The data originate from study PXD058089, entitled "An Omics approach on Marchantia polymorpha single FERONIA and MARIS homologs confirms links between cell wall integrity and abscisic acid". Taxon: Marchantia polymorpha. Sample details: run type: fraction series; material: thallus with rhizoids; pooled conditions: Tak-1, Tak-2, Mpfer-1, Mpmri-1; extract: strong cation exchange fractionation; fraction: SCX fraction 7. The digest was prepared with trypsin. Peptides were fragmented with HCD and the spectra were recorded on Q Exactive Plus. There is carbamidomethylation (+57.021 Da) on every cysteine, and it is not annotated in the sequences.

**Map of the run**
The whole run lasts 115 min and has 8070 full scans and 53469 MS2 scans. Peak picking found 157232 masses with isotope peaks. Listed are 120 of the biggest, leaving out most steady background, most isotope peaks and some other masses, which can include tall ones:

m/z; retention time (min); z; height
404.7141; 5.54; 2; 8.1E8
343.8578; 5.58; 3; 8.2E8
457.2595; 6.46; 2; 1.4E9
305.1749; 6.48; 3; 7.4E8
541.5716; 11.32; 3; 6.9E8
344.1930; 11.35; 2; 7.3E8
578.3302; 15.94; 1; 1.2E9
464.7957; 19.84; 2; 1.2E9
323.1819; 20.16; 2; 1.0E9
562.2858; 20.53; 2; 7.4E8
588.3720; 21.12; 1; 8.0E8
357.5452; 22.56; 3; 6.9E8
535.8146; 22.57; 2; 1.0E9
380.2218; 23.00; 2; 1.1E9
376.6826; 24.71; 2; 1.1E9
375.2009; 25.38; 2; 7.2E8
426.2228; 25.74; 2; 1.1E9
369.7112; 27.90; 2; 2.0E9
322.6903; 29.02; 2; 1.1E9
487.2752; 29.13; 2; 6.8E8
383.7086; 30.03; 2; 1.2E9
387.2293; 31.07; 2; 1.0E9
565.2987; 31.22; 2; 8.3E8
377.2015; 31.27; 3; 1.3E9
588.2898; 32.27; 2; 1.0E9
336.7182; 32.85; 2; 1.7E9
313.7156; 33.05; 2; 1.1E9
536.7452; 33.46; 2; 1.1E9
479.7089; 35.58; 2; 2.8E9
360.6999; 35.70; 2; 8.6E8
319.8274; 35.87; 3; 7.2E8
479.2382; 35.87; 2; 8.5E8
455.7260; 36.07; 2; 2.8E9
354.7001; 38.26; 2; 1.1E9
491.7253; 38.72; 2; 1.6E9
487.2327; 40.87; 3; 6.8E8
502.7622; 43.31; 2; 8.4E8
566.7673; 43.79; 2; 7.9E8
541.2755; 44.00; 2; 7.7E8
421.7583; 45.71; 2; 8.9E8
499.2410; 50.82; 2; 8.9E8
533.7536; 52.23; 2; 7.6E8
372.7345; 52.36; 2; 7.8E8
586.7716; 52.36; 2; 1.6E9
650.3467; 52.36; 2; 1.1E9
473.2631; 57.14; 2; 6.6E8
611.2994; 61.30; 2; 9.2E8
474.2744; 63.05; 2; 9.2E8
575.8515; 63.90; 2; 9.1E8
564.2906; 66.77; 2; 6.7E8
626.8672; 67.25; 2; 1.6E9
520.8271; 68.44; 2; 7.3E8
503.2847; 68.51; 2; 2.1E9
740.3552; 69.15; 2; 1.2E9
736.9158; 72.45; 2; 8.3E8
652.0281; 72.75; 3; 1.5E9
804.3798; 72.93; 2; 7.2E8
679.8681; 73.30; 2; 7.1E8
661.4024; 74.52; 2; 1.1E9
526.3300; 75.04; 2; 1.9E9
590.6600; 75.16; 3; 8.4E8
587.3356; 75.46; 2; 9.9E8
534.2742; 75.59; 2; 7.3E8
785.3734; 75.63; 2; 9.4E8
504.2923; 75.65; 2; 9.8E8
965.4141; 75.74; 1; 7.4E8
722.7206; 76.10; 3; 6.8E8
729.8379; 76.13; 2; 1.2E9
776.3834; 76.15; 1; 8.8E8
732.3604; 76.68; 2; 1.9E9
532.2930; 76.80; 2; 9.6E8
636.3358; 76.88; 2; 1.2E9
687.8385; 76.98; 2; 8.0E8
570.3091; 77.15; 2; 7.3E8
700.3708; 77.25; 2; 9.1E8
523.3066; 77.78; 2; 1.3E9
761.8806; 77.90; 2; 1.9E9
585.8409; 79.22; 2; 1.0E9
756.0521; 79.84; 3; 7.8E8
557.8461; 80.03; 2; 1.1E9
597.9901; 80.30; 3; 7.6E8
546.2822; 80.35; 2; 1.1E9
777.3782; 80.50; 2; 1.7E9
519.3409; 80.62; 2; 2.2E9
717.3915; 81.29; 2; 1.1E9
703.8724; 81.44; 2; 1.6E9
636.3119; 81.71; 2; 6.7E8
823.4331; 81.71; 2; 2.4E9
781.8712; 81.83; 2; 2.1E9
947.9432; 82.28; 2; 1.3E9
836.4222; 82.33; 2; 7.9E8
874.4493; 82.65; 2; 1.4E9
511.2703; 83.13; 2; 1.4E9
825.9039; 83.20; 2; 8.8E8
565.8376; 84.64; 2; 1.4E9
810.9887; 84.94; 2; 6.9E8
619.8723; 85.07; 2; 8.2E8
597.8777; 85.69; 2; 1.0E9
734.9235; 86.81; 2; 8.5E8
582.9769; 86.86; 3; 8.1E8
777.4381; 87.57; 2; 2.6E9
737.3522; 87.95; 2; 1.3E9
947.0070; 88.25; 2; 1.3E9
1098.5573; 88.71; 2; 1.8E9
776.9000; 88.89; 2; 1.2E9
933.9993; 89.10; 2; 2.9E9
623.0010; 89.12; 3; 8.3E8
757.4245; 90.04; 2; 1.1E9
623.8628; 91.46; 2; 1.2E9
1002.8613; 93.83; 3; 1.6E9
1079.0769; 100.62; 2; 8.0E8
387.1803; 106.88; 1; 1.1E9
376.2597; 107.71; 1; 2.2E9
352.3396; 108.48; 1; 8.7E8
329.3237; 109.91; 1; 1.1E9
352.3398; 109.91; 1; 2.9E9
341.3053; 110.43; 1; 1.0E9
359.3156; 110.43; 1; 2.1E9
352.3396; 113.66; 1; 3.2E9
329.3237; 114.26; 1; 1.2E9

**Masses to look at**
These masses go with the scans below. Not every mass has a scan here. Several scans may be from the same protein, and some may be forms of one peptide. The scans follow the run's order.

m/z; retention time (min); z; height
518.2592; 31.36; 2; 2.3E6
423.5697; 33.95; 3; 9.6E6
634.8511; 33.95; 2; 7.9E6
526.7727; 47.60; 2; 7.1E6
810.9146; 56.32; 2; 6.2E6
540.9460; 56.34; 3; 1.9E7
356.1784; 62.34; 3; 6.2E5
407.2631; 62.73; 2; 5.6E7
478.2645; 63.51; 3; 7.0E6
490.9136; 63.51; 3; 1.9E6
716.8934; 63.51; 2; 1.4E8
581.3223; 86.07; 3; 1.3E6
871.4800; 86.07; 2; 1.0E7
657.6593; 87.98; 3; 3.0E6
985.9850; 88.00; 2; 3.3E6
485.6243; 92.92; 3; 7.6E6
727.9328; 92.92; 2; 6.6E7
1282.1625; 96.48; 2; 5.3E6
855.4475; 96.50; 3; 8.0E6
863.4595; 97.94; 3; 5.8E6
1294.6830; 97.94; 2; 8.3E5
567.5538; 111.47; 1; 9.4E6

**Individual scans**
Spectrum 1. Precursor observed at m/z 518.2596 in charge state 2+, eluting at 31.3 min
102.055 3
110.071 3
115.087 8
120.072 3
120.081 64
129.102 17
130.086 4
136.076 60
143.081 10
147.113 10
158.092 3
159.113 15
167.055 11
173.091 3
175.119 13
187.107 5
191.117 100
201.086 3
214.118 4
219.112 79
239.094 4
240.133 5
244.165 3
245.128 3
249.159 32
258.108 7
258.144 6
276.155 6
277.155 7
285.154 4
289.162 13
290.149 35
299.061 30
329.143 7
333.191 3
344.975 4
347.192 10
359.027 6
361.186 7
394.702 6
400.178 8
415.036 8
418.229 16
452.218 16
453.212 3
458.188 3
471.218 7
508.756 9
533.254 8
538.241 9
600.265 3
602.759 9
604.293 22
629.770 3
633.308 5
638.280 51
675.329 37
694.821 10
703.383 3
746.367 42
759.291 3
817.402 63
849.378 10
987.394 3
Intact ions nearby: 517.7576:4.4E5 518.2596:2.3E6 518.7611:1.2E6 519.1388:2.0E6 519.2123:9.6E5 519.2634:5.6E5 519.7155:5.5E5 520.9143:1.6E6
Assignments:
m/z 147.11: y1 +K
m/z 276.16: y2 +E
m/z 347.19: y3 +A
m/z 418.23: y4 +A
m/z 533.25: y5 +D
m/z 604.29: y6 +A
m/z 675.33: y7 +A
m/z 746.37: y8 +A
m/z 817.40: y9 +A
m/z 219.11: b2 +AF
m/z 290.15: b3 +A
m/z 361.19: b4 +A
m/z 129.10: y1-18
m/z 130.09: y1-17
m/z 258.14: y2-18
m/z 191.12: a2
m/z 333.19: a4
m/z 115.09: AA-28 internal
m/z 143.08: AA internal
m/z 173.09: AE-28 internal
m/z 201.09: AE internal
m/z 214.12: AAA internal
m/z 258.11: AAD internal
m/z 285.15: AAAA internal
m/z 329.14: AAAD internal
m/z 102.06: immonium E
m/z 120.08: immonium F
Best candidate: AFAAAADAAEK, 99%
Protein: 3,4-dihydroxy-2-butanone kinase (AXG93_3415s1380, A0A176WEB1)

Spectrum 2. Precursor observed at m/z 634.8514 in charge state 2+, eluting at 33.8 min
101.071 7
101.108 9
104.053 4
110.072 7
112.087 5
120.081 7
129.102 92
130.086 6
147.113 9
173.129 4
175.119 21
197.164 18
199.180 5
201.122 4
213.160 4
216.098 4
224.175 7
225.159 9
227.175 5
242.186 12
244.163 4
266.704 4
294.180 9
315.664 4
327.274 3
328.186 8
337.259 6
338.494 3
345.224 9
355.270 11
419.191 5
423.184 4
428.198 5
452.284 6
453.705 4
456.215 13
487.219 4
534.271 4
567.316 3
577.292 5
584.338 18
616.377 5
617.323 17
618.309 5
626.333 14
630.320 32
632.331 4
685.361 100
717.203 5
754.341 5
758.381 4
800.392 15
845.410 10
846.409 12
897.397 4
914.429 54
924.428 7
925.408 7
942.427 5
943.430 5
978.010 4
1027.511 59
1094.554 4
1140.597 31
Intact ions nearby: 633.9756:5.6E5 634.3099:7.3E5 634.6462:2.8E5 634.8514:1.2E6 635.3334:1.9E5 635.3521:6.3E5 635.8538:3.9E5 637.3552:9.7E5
Assignments:
m/z 175.12: y1 +R
m/z 345.22: y3 +AV
m/z 685.36: y6 +PNE
m/z 800.39: y7 +D
m/z 914.43: y8 +N
m/z 1027.51: y9 +I
m/z 1140.60: y10 +L
m/z 242.19: b2 +KL
m/z 355.27: b3 +I
m/z 584.34: b5 +ND
m/z 897.40: y8-17
m/z 224.18: b2-18
m/z 225.16: b2-17
m/z 337.26: b3-18
m/z 452.28: b4-17
m/z 567.32: b5-17
m/z 101.11: a1
m/z 327.27: a3
m/z 626.33: p-17^2+
m/z 199.18: LI-28 internal
m/z 227.18: LI internal
m/z 112.09: immonium R-17
Best candidate: KLINDPNEAVR, 99%
Protein: 3,4-dihydroxy-2-butanone kinase (AXG93_3415s1380, A0A176WEB1)

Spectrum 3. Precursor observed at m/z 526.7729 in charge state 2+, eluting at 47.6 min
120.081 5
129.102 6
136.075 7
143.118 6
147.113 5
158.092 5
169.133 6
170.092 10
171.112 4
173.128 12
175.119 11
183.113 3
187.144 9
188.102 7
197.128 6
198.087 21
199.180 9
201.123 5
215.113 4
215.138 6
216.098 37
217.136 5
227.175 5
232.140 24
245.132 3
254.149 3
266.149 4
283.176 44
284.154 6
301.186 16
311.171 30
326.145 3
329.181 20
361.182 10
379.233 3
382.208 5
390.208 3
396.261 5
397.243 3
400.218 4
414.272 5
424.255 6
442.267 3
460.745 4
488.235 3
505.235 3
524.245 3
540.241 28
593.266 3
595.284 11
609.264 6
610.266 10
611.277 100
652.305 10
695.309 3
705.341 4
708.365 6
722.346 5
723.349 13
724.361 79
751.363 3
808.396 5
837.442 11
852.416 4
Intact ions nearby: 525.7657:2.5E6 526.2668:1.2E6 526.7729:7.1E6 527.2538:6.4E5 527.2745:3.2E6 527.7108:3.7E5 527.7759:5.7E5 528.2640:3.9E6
Assignments:
m/z 175.12: y1 +R
m/z 390.21: y4 +GSA
m/z 505.24: y5 +D
m/z 652.31: y6 +F
m/z 751.36: y7 +V
m/z 852.42: y8 +T
m/z 201.12: b2 +LS
m/z 158.09: y1-17
m/z 183.11: b2-18
m/z 173.13: a2
m/z 120.08: immonium F
Best candidate: LSTVFDGSAR, 90%
Protein: CHK kinase-like domain-containing protein (Mp_3g05590, A0AAF6AXR3)

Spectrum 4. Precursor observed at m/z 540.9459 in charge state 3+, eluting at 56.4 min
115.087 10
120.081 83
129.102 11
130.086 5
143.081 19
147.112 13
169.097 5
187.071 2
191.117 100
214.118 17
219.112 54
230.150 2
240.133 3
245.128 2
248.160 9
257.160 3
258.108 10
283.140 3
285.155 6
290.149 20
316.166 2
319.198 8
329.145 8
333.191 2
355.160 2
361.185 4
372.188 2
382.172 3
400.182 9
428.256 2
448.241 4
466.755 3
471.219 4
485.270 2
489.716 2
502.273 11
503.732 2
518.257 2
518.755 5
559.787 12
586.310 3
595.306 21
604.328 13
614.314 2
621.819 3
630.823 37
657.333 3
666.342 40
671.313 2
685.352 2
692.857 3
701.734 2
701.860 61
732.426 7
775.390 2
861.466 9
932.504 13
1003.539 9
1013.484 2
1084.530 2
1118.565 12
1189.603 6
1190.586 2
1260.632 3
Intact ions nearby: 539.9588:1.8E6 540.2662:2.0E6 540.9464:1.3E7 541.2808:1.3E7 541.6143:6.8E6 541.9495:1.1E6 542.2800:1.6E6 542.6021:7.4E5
Relative to scan 1, the neutral mass is about 585.31 Da heavier. Recurring here: scan 1's b2, b3, b4 and y1. Moved by the same mass: scan 1's y2 to 861.47 (y8 here), y3 to 932.50 (y9 here), y4 to 1003.54 (y10 here), y5 to 1118.57 (y11 here), y6 to 1189.60 (y12 here).
Assignments:
m/z 147.11: y1 +K
m/z 248.16: y2 +T
m/z 319.20: y3 +A
m/z 448.24: y4 +E
m/z 604.33: y6 +GV
m/z 732.43: y7 +K
m/z 861.47: y8 +E
m/z 932.50: y9 +A
m/z 466.76: y9^2+
m/z 1003.54: y10 +A
m/z 502.27: y10^2+
m/z 1118.57: y11 +D
m/z 559.79: y11^2+
m/z 1189.60: y12 +A
m/z 595.31: y12^2+
m/z 1260.63: y13 +A
m/z 630.82: y13^2+
m/z 666.34: y14^2+ +A
m/z 701.86: y15^2+ +A
m/z 775.39: y16^2+ +F
m/z 219.11: b2 +AF
m/z 290.15: b3 +A
m/z 361.19: b4 +A
m/z 129.10: y1-18
m/z 130.09: y1-17
m/z 230.15: y2-18
m/z 621.82: y13-18^2+
m/z 657.33: y14-18^2+
m/z 692.86: y15-18^2+
m/z 671.31: b8-18
m/z 191.12: a2
m/z 333.19: a4
m/z 115.09: AA-28 internal
m/z 143.08: AA internal
m/z 187.07: AD internal
m/z 214.12: AAA internal
m/z 258.11: AAD internal
m/z 285.16: AAAA internal
m/z 329.15: AAAD internal
m/z 120.08: immonium F
Best candidate: AFAAAADAAEKGVEATK, 99%
Protein: 3,4-dihydroxy-2-butanone kinase (AXG93_3415s1380, A0A176WEB1)

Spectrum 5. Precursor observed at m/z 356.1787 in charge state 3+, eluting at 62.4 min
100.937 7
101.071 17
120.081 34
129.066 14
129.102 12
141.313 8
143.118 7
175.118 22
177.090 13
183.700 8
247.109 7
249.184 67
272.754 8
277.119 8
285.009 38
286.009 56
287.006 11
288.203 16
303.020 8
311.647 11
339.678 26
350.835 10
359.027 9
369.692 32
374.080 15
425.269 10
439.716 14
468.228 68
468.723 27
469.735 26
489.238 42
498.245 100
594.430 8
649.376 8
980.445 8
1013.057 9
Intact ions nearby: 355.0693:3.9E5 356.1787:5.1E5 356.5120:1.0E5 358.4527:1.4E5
Assignments:
m/z 175.12: y1 +R
m/z 288.20: y2 +L
m/z 369.69: y6^2+
m/z 469.74: y8^2+ +AE
m/z 498.25: y9^2+ +G
m/z 129.07: b2 +AG
m/z 489.24: y9-18^2+
m/z 101.07: a2
Best candidate: AGAEALVELR + a calcium ion in place of two protons (+37.947 Da) (site open), 90%
Protein: 3,4-dihydroxy-2-butanone kinase (AXG93_3415s1380, A0A176WEB1)

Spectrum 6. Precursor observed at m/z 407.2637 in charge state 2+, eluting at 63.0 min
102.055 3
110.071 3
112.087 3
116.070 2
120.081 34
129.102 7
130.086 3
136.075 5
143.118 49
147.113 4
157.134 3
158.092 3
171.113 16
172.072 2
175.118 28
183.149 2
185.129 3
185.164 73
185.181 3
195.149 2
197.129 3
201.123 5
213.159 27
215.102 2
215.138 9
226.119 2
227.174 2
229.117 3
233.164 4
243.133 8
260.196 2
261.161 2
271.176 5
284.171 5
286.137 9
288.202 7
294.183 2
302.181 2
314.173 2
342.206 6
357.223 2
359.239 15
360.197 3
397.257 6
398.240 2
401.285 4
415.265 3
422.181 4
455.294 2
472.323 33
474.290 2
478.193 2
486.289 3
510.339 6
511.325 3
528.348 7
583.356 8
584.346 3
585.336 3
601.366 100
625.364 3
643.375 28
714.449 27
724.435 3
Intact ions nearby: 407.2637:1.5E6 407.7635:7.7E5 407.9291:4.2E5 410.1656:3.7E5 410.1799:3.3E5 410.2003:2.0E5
Assignments:
m/z 175.12: y1 +R
m/z 288.20: y2 +I
m/z 359.24: y3 +A
m/z 472.32: y4 +I
m/z 601.37: y5 +E
m/z 714.45: y6 +L
m/z 213.16: b2 +VL
m/z 158.09: y1-17
m/z 271.18: y2-17
m/z 583.36: y5-18
m/z 195.15: b2-18
m/z 185.16: a2
m/z 157.13: IA-28 internal
m/z 185.13: IA internal
m/z 215.14: LE-28 internal
m/z 243.13: LE internal
m/z 314.17: EIA internal
m/z 102.06: immonium E
m/z 112.09: immonium R-17
Best candidate: VLEIAIR, 99%
Protein: 3,4-dihydroxy-2-butanone kinase (AXG93_3415s1380, A0A176WEB1)

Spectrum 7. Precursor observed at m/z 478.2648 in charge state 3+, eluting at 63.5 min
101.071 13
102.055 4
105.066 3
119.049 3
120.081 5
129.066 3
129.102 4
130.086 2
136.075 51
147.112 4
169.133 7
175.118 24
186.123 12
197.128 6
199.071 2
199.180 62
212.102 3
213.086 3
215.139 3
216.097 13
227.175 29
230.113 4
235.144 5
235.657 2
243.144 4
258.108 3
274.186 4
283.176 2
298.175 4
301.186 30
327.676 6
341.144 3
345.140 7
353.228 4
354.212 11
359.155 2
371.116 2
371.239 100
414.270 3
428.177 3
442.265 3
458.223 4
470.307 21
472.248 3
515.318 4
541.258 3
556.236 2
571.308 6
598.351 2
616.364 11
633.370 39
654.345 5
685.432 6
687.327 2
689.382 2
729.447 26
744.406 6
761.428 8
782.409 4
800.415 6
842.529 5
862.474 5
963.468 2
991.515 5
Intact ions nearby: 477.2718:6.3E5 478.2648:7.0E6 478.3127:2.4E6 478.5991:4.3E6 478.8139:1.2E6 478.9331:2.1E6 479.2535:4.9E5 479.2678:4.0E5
Assignments:
m/z 175.12: y1 +R
m/z 274.19: y2 +V
m/z 371.24: y3 +P
m/z 186.12: y3^2+
m/z 470.31: y4 +V
m/z 235.66: y4^2+
m/z 633.37: y5 +Y
m/z 761.43: y6 +Q
m/z 862.47: y7 +T
m/z 991.52: y8 +E
m/z 227.18: b2 +IL
m/z 442.27: b4 +SQ
m/z 571.31: b5 +E
m/z 800.42: b7 +TQ
m/z 963.47: b8 +Y
m/z 353.23: y3-18
m/z 354.21: y3-17
m/z 744.41: y6-17
m/z 654.35: b6-18
m/z 782.41: b7-18
m/z 199.18: a2
m/z 169.13: VP-28 internal
m/z 197.13: VP internal
m/z 212.10: TQ-18 internal
m/z 216.10: SQ internal
m/z 230.11: TQ internal
m/z 258.11: QE internal
m/z 341.14: QET-18 internal
m/z 345.14: SQE internal
m/z 359.16: QET internal
m/z 458.22: LSQE internal
m/z 101.07: immonium Q
m/z 102.06: immonium E
m/z 136.08: immonium Y
Best candidate: ILSQETQYVPVR, 99%
Protein: 3,4-dihydroxy-2-butanone kinase (AXG93_3415s1380, A0A176WEB1)
Probable co-eluting peptide: IIITTLPGK, 2+, precursor 478.31. Ions: y1 147.11, y3 301.19, y4 414.27, y5 515.32, y6 616.36, y7 729.45, y8 842.53

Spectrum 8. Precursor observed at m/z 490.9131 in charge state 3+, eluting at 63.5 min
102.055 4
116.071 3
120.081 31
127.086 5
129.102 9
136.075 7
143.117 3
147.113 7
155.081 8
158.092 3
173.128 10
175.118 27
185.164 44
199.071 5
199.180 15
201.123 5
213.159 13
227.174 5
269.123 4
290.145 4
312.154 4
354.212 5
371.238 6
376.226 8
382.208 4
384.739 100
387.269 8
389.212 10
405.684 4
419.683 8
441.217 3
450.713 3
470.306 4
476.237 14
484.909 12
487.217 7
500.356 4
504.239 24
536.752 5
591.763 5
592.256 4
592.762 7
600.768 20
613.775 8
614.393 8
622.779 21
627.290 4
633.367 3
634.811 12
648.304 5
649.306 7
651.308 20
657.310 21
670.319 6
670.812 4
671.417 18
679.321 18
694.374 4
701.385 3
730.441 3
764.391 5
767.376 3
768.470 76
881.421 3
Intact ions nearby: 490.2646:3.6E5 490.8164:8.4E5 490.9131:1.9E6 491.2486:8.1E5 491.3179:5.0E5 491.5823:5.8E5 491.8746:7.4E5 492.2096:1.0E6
Against scan 7, this peptide measures about 37.94 Da heavier. Recurring here: scan 7's b2, y1, y3, y4 and y5.
Assignments:
m/z 175.12: y1 +R
m/z 371.24: y3 +PV
m/z 470.31: y4 +V
m/z 633.37: y5 +Y
m/z 622.78: y10^2+
m/z 679.32: y11^2+ +L
m/z 227.17: b2 +IL
m/z 158.09: y1-17
m/z 354.21: y3-17
m/z 613.78: y10-18^2+
m/z 670.32: y11-18^2+
m/z 670.81: y11-17^2+
m/z 199.18: a2
m/z 484.91: p-18^3+
m/z 136.08: immonium Y
Best candidate: ILSQETQYVPVR with a calcium ion in place of two protons (+37.947 Da) (unlocalised), 90%
Protein: 3,4-dihydroxy-2-butanone kinase (AXG93_3415s1380, A0A176WEB1)

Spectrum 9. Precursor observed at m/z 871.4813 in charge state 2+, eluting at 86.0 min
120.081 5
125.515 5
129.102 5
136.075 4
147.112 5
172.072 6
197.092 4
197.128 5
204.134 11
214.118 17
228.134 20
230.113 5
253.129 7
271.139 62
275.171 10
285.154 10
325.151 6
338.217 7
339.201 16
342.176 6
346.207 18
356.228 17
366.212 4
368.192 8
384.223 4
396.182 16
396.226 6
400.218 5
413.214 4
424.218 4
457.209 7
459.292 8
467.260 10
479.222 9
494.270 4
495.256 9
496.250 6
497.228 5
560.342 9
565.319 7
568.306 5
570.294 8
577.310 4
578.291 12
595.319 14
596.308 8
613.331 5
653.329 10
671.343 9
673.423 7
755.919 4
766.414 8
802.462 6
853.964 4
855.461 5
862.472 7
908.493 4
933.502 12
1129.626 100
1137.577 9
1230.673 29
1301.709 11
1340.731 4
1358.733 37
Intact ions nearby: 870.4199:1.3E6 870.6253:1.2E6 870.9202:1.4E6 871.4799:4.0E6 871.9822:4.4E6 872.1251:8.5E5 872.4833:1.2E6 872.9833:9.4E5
Assignments:
m/z 147.11: y1 +K
m/z 204.13: y2 +G
m/z 275.17: y3 +A
m/z 346.21: y4 +A
m/z 459.29: y5 +I
m/z 560.34: y6 +T
m/z 673.42: y7 +L
m/z 802.46: y8 +E
m/z 933.50: y9 +M
m/z 467.26: y9^2+
m/z 1129.63: y11 +PV
m/z 565.32: y11^2+
m/z 1230.67: y12 +T
m/z 1301.71: y13 +A
m/z 1358.73: y14 +G
m/z 214.12: b2 +VN
m/z 271.14: b3 +G
m/z 384.22: b4 +L
m/z 613.33: b7 +GAT
m/z 129.10: y1-18
m/z 1340.73: y14-18
m/z 755.92: y16-18^2+
m/z 197.09: b2-17
m/z 253.13: b3-18
m/z 366.21: b4-18
m/z 424.22: b5-17
m/z 494.27: b6-18
m/z 495.26: b6-17
m/z 595.32: b7-18
m/z 596.31: b7-17
m/z 356.23: a4
m/z 862.47: p-18^2+
m/z 172.07: NG internal
m/z 197.13: PV internal
m/z 228.13: GLG internal
m/z 230.11: GAT internal
m/z 285.15: NGL internal
m/z 342.18: NGLG internal
m/z 457.21: PVME internal
m/z 570.29: PVMEL internal
m/z 671.34: PVMELT internal
Best candidate: VNGLGATPVMELTIAAGK, 98%
Protein: 3,4-dihydroxy-2-butanone kinase (AXG93_3415s1380, A0A176WEB1)

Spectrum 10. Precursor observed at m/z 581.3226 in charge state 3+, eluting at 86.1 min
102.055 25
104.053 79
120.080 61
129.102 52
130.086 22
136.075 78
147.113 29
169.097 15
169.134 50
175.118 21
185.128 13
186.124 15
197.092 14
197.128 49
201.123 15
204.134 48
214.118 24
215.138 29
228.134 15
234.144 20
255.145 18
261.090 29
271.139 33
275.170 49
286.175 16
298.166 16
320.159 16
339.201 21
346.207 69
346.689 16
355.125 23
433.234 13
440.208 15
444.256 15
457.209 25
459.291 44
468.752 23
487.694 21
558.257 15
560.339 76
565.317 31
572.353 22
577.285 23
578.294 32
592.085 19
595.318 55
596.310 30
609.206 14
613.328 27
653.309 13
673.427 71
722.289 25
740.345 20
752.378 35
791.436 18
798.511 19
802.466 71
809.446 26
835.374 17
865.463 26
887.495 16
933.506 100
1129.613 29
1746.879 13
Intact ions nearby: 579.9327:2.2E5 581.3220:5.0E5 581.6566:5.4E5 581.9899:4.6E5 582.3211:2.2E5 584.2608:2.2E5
The same neutral mass as scan 9, in a different charge state and at about the same time. Shared peaks include that scan's y3, y4, y5, y6, y7, y8, y9 and y11^2+.
Assignments:
m/z 147.11: y1 +K
m/z 204.13: y2 +G
m/z 275.17: y3 +A
m/z 346.21: y4 +A
m/z 459.29: y5 +I
m/z 560.34: y6 +T
m/z 673.43: y7 +L
m/z 802.47: y8 +E
m/z 933.51: y9 +M
m/z 565.32: y11^2+ +PV
m/z 214.12: b2 +VN
m/z 271.14: b3 +G
m/z 613.33: b7
m/z 809.45: b9 +PV
m/z 129.10: y1-18
m/z 130.09: y1-17
m/z 197.09: b2-17
m/z 595.32: b7-18
m/z 791.44: b9-18
m/z 186.12: a2
m/z 169.13: PV-28 internal
m/z 185.13: IA internal
m/z 197.13: PV internal
m/z 215.14: LT internal
m/z 228.13: GLG internal
m/z 261.09: ME internal
m/z 286.18: TIA internal
m/z 457.21: PVME internal
m/z 102.06: immonium E
m/z 104.05: immonium M
Best candidate: VNGLGATPVMELTIAAGK, 99%
Protein: 3,4-dihydroxy-2-butanone kinase (AXG93_3415s1380, A0A176WEB1)

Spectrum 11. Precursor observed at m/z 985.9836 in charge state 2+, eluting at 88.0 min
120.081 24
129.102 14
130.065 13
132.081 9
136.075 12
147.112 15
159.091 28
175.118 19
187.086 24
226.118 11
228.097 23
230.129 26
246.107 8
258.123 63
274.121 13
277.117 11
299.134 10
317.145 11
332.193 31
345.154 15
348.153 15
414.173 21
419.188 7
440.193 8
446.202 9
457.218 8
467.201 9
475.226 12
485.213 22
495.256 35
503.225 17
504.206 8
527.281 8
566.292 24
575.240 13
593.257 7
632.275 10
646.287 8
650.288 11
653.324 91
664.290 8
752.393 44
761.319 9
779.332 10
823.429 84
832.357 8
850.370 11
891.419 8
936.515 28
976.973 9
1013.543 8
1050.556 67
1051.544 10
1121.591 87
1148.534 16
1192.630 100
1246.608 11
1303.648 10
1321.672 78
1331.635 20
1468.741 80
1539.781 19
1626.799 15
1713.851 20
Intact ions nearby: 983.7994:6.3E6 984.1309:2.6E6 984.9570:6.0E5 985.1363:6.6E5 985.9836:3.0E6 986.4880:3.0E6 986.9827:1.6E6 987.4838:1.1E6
Assignments:
m/z 147.11: y1 +K
m/z 332.19: y4 +GGA
m/z 495.26: y5 +Y
m/z 566.29: y6 +A
m/z 653.32: y7 +S
m/z 752.39: y8 +V
m/z 823.43: y9 +A
m/z 936.52: y10 +L
m/z 1050.56: y11 +N
m/z 1121.59: y12 +A
m/z 1192.63: y13 +A
m/z 1321.67: y14 +E
m/z 1468.74: y15 +F
m/z 1539.78: y16 +A
m/z 1626.80: y17 +S
m/z 1713.85: y18 +S
m/z 258.12: b2 +AW
m/z 345.15: b3 +S
m/z 503.23: b5 +SA
m/z 650.29: b6 +F
m/z 779.33: b7 +E
m/z 850.37: b8 +A
m/z 1148.53: b11 +ANL
m/z 129.10: y1-18
m/z 414.17: b4-18
m/z 485.21: b5-18
m/z 632.28: b6-18
m/z 761.32: b7-18
m/z 832.36: b8-18
m/z 230.13: a2
m/z 475.23: a5
m/z 976.97: p-18^2+
m/z 228.10: SSA-18 internal
m/z 246.11: SSA internal
m/z 274.12: WS internal
m/z 277.12: FE internal
m/z 348.15: AFE internal
m/z 419.19: AFEA internal
m/z 120.08: immonium F
m/z 136.08: immonium Y
m/z 159.09: immonium W
Best candidate: AWSSAFEAANLAVSAYGGAK, 99%
Protein: 3,4-dihydroxy-2-butanone kinase (AXG93_3415s1380, A0A176WEB1)

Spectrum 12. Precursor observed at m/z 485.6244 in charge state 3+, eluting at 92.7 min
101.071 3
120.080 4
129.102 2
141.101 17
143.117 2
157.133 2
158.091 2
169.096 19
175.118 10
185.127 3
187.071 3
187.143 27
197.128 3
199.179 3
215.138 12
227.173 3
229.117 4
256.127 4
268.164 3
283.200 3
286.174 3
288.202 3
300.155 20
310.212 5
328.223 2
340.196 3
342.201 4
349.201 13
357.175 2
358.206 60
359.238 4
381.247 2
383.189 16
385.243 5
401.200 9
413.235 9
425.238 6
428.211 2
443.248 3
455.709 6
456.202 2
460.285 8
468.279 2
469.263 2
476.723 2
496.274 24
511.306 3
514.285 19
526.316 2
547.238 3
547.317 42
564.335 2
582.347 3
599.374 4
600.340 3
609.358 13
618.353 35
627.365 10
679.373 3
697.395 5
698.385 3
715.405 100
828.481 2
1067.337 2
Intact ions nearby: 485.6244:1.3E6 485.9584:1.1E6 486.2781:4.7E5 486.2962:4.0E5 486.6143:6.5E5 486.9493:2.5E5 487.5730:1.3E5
Assignments:
m/z 175.12: y1 +R
m/z 288.20: y2 +L
m/z 359.24: y3 +A
m/z 460.29: y4 +T
m/z 547.32: y5 +S
m/z 618.35: y6 +A
m/z 715.41: y7 +P
m/z 358.21: y7^2+
m/z 828.48: y8 +I
m/z 215.14: b2 +TL
m/z 328.22: b3 +L
m/z 443.25: b4 +D
m/z 514.29: b5 +A
m/z 627.37: b6 +L
m/z 158.09: y1-17
m/z 600.34: y6-18
m/z 697.40: y7-18
m/z 698.39: y7-17
m/z 349.20: y7-18^2+
m/z 197.13: b2-18
m/z 310.21: b3-18
m/z 425.24: b4-18
m/z 496.27: b5-18
m/z 609.36: b6-18
m/z 187.14: a2
m/z 599.37: a6
m/z 141.10: PA-28 internal
m/z 157.13: AL-28 internal
m/z 169.10: PA internal
m/z 185.13: AL internal
m/z 187.07: DA internal
m/z 199.18: LL-28 internal
m/z 227.17: LL internal
m/z 229.12: LD internal
m/z 256.13: PAS internal
m/z 268.16: TAL-18 internal
m/z 286.17: TAL internal
m/z 300.16: LDA internal
m/z 342.20: LLD internal
m/z 357.18: PAST internal
m/z 413.24: LLDA internal
m/z 428.21: PASTA internal
Best candidate: TLLDALIPASTALR, 99%
Protein: 3,4-dihydroxy-2-butanone kinase (AXG93_3415s1380, A0A176WEB1)

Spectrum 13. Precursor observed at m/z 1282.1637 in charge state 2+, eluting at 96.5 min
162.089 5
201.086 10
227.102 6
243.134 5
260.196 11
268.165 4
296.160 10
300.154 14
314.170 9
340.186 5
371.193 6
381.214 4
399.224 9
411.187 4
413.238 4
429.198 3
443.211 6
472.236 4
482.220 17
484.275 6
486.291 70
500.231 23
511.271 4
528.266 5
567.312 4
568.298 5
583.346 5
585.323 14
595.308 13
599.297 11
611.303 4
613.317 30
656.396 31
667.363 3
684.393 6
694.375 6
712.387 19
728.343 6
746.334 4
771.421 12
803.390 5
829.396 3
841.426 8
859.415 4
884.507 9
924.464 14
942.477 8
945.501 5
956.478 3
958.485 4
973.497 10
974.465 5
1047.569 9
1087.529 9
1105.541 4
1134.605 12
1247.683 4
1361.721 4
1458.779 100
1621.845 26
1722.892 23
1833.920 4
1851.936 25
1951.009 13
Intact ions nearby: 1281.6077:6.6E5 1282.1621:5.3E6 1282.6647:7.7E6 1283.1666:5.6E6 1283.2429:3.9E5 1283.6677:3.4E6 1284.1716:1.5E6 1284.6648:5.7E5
Assignments:
m/z 260.20: y2 +IK
m/z 486.29: y4 +PE
m/z 656.40: y6 +GL
m/z 771.42: y7 +D
m/z 884.51: y8 +L
m/z 1047.57: y9 +Y
m/z 1134.61: y10 +S
m/z 1247.68: y11 +L
m/z 1361.72: y12 +N
m/z 1458.78: y13 +P
m/z 1621.85: y14 +Y
m/z 1722.89: y15 +T
m/z 1851.94: y16 +E
m/z 1951.01: y17 +V
m/z 201.09: b2 +EA
m/z 314.17: b3 +I
m/z 443.21: b4 +E
m/z 500.23: b5 +G
m/z 613.32: b6 +L
m/z 712.39: b7 +V
m/z 841.43: b8 +E
m/z 942.48: b9 +T
m/z 1105.54: b10 +Y
m/z 1833.92: y16-18
m/z 296.16: b3-18
m/z 482.22: b5-18
m/z 595.31: b6-18
m/z 694.38: b7-18
m/z 924.46: b9-18
m/z 1087.53: b10-18
m/z 472.24: a5
m/z 585.32: a6
m/z 684.39: a7
m/z 227.10: PE internal
m/z 243.13: IE internal
m/z 268.17: GLP internal
m/z 300.15: IEG internal
m/z 340.19: LPE internal
m/z 371.19: AIEG internal
m/z 399.22: EGLV internal
m/z 413.24: IEGL internal
Best candidate: EAIEGLVETYPNLSYLDGLPEIK, 99%
Protein: 3,4-dihydroxy-2-butanone kinase (AXG93_3415s1380, A0A176WEB1)

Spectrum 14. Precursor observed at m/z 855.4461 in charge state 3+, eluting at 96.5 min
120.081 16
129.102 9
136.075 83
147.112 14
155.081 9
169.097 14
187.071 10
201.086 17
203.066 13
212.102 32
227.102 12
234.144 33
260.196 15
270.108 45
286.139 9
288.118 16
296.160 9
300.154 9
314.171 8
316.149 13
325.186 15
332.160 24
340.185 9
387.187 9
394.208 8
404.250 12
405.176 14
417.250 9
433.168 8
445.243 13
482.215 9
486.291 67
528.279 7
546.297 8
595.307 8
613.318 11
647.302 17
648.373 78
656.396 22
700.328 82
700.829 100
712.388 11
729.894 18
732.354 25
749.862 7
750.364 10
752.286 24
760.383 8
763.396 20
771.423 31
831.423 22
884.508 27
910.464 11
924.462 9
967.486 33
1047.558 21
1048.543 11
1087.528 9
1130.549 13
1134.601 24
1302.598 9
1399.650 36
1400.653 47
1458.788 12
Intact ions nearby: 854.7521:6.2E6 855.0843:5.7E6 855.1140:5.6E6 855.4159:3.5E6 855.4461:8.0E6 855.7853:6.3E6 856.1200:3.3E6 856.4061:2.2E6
Assignments:
m/z 147.11: y1 +K
m/z 260.20: y2 +I
m/z 486.29: y4 +PE
m/z 656.40: y6 +GL
m/z 771.42: y7 +D
m/z 884.51: y8 +L
m/z 1134.60: y10 +SY
m/z 1458.79: y13 +PNL
m/z 729.89: y13^2+
m/z 201.09: b2 +EA
m/z 314.17: b3 +I
m/z 613.32: b6 +EGL
m/z 712.39: b7 +V
m/z 129.10: y1-18
m/z 967.49: y17-17^2+
m/z 296.16: b3-18
m/z 595.31: b6-18
m/z 924.46: b9-18
m/z 1087.53: b10-18
m/z 286.14: LDG internal
m/z 300.15: IEG internal
m/z 325.19: PNL internal
m/z 340.19: LPE internal
m/z 136.08: immonium Y
Best candidate: EAIEGLVETYPNLSYLDGLPEIK via the M+1 peak, 99%
Protein: 3,4-dihydroxy-2-butanone kinase (AXG93_3415s1380, A0A176WEB1)

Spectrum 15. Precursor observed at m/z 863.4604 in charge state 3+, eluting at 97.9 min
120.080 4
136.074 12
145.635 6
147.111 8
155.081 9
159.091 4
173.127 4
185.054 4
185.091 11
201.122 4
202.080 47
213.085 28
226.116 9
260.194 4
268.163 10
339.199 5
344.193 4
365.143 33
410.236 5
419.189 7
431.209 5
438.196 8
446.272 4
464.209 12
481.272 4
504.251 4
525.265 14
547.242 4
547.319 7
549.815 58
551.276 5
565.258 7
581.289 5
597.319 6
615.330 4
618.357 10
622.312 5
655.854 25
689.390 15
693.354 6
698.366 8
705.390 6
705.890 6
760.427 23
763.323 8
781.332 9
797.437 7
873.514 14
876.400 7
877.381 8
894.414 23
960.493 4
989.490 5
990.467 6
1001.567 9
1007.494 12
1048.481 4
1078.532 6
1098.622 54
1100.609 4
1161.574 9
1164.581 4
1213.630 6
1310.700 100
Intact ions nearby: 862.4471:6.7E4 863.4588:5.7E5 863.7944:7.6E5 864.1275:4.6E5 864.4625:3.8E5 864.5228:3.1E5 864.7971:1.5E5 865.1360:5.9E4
Assignments:
m/z 147.11: y1 +K
m/z 260.19: y2 +I
m/z 446.27: y3 +W
m/z 547.32: y4 +T
m/z 618.36: y5 +A
m/z 689.39: y6 +A
m/z 760.43: y7 +A
m/z 873.51: y8 +L
m/z 1001.57: y10 +GA
m/z 1098.62: y11 +P
m/z 549.82: y11^2+
m/z 1310.70: y13 +PD
m/z 655.85: y13^2+
m/z 705.39: y14^2+ +V
m/z 202.08: b2 +SN
m/z 365.14: b3 +Y
m/z 464.21: b4 +V
m/z 565.26: b5 +T
m/z 781.33: b7 +SE
m/z 894.41: b8 +I
m/z 1007.49: b9 +L
m/z 1078.53: b10 +A
m/z 185.05: b2-17
m/z 547.24: b5-18
m/z 763.32: b7-18
m/z 876.40: b8-18
m/z 877.38: b8-17
m/z 989.49: b9-18
m/z 990.47: b9-17
m/z 1161.57: b11-18
m/z 155.08: PG internal
m/z 173.13: VT-28 internal
m/z 185.09: PD-28 internal
m/z 201.12: VT internal
m/z 213.09: PD internal
m/z 226.12: PGA internal
m/z 339.20: PGAL internal
m/z 410.24: PGALA internal
m/z 431.21: TSEI internal
m/z 438.20: PDPGA internal
m/z 481.27: PGALAA internal
m/z 551.28: PDPGAL internal
m/z 136.07: immonium Y
m/z 159.09: immonium W
m/z 705.89: y14^2+ iso1
Best candidate: SNYVTSEILATVPDPGALAAATWIK, 99%
Protein: 3,4-dihydroxy-2-butanone kinase (AXG93_3415s1380, A0A176WEB1)

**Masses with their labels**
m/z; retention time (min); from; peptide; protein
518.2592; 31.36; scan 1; AFAAAADAAEK; 3,4-dihydroxy-2-butanone kinase (A0A176WEB1)
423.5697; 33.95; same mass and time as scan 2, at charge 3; KLINDPNEAVR; 3,4-dihydroxy-2-butanone kinase (A0A176WEB1)
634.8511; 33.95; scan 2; KLINDPNEAVR; 3,4-dihydroxy-2-butanone kinase (A0A176WEB1)
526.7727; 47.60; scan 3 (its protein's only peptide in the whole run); LSTVFDGSAR; CHK kinase-like domain-containing protein (A0AAF6AXR3) (rests on one peptide)
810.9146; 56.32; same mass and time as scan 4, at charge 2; AFAAAADAAEKGVEATK; 3,4-dihydroxy-2-butanone kinase (A0A176WEB1)
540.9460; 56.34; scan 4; AFAAAADAAEKGVEATK; 3,4-dihydroxy-2-butanone kinase (A0A176WEB1)
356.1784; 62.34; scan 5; AGAEALVELR + a calcium ion in place of two protons (+37.947 Da) (site open); 3,4-dihydroxy-2-butanone kinase (A0A176WEB1)
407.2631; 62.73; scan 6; VLEIAIR; 3,4-dihydroxy-2-butanone kinase (A0A176WEB1)
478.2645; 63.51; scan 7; ILSQETQYVPVR; 3,4-dihydroxy-2-butanone kinase (A0A176WEB1)
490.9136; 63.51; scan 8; ILSQETQYVPVR and a calcium ion in place of two protons (+37.947 Da), position not fixed by the fragments; 3,4-dihydroxy-2-butanone kinase (A0A176WEB1)
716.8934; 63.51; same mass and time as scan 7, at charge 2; ILSQETQYVPVR; 3,4-dihydroxy-2-butanone kinase (A0A176WEB1)
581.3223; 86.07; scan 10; VNGLGATPVMELTIAAGK; 3,4-dihydroxy-2-butanone kinase (A0A176WEB1)
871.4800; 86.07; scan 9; VNGLGATPVMELTIAAGK; 3,4-dihydroxy-2-butanone kinase (A0A176WEB1)
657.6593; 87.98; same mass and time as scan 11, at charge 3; AWSSAFEAANLAVSAYGGAK; 3,4-dihydroxy-2-butanone kinase (A0A176WEB1)
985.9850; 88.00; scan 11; AWSSAFEAANLAVSAYGGAK; 3,4-dihydroxy-2-butanone kinase (A0A176WEB1)
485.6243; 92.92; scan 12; TLLDALIPASTALR; 3,4-dihydroxy-2-butanone kinase (A0A176WEB1)
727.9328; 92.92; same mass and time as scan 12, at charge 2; TLLDALIPASTALR; 3,4-dihydroxy-2-butanone kinase (A0A176WEB1)
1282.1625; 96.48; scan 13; EAIEGLVETYPNLSYLDGLPEIK; 3,4-dihydroxy-2-butanone kinase (A0A176WEB1)
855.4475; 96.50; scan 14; EAIEGLVETYPNLSYLDGLPEIK via the M+1 peak; 3,4-dihydroxy-2-butanone kinase (A0A176WEB1)
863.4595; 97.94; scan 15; SNYVTSEILATVPDPGALAAATWIK; 3,4-dihydroxy-2-butanone kinase (A0A176WEB1)
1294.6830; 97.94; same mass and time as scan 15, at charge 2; SNYVTSEILATVPDPGALAAATWIK; 3,4-dihydroxy-2-butanone kinase (A0A176WEB1)
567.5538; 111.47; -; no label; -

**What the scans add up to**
- Scans 1, 2, 4, 5, 6, 7, 8, 9, 10, 11, 12, 13, 14 and 15: 11 peptides of 3,4-dihydroxy-2-butanone kinase (AXG93_3415s1380, A0A176WEB1). These scans cover residues 6-39, 249-260, 269-286, 380-396, 481-500, 505-518, 530-546 and 555-579 of its 592 residues.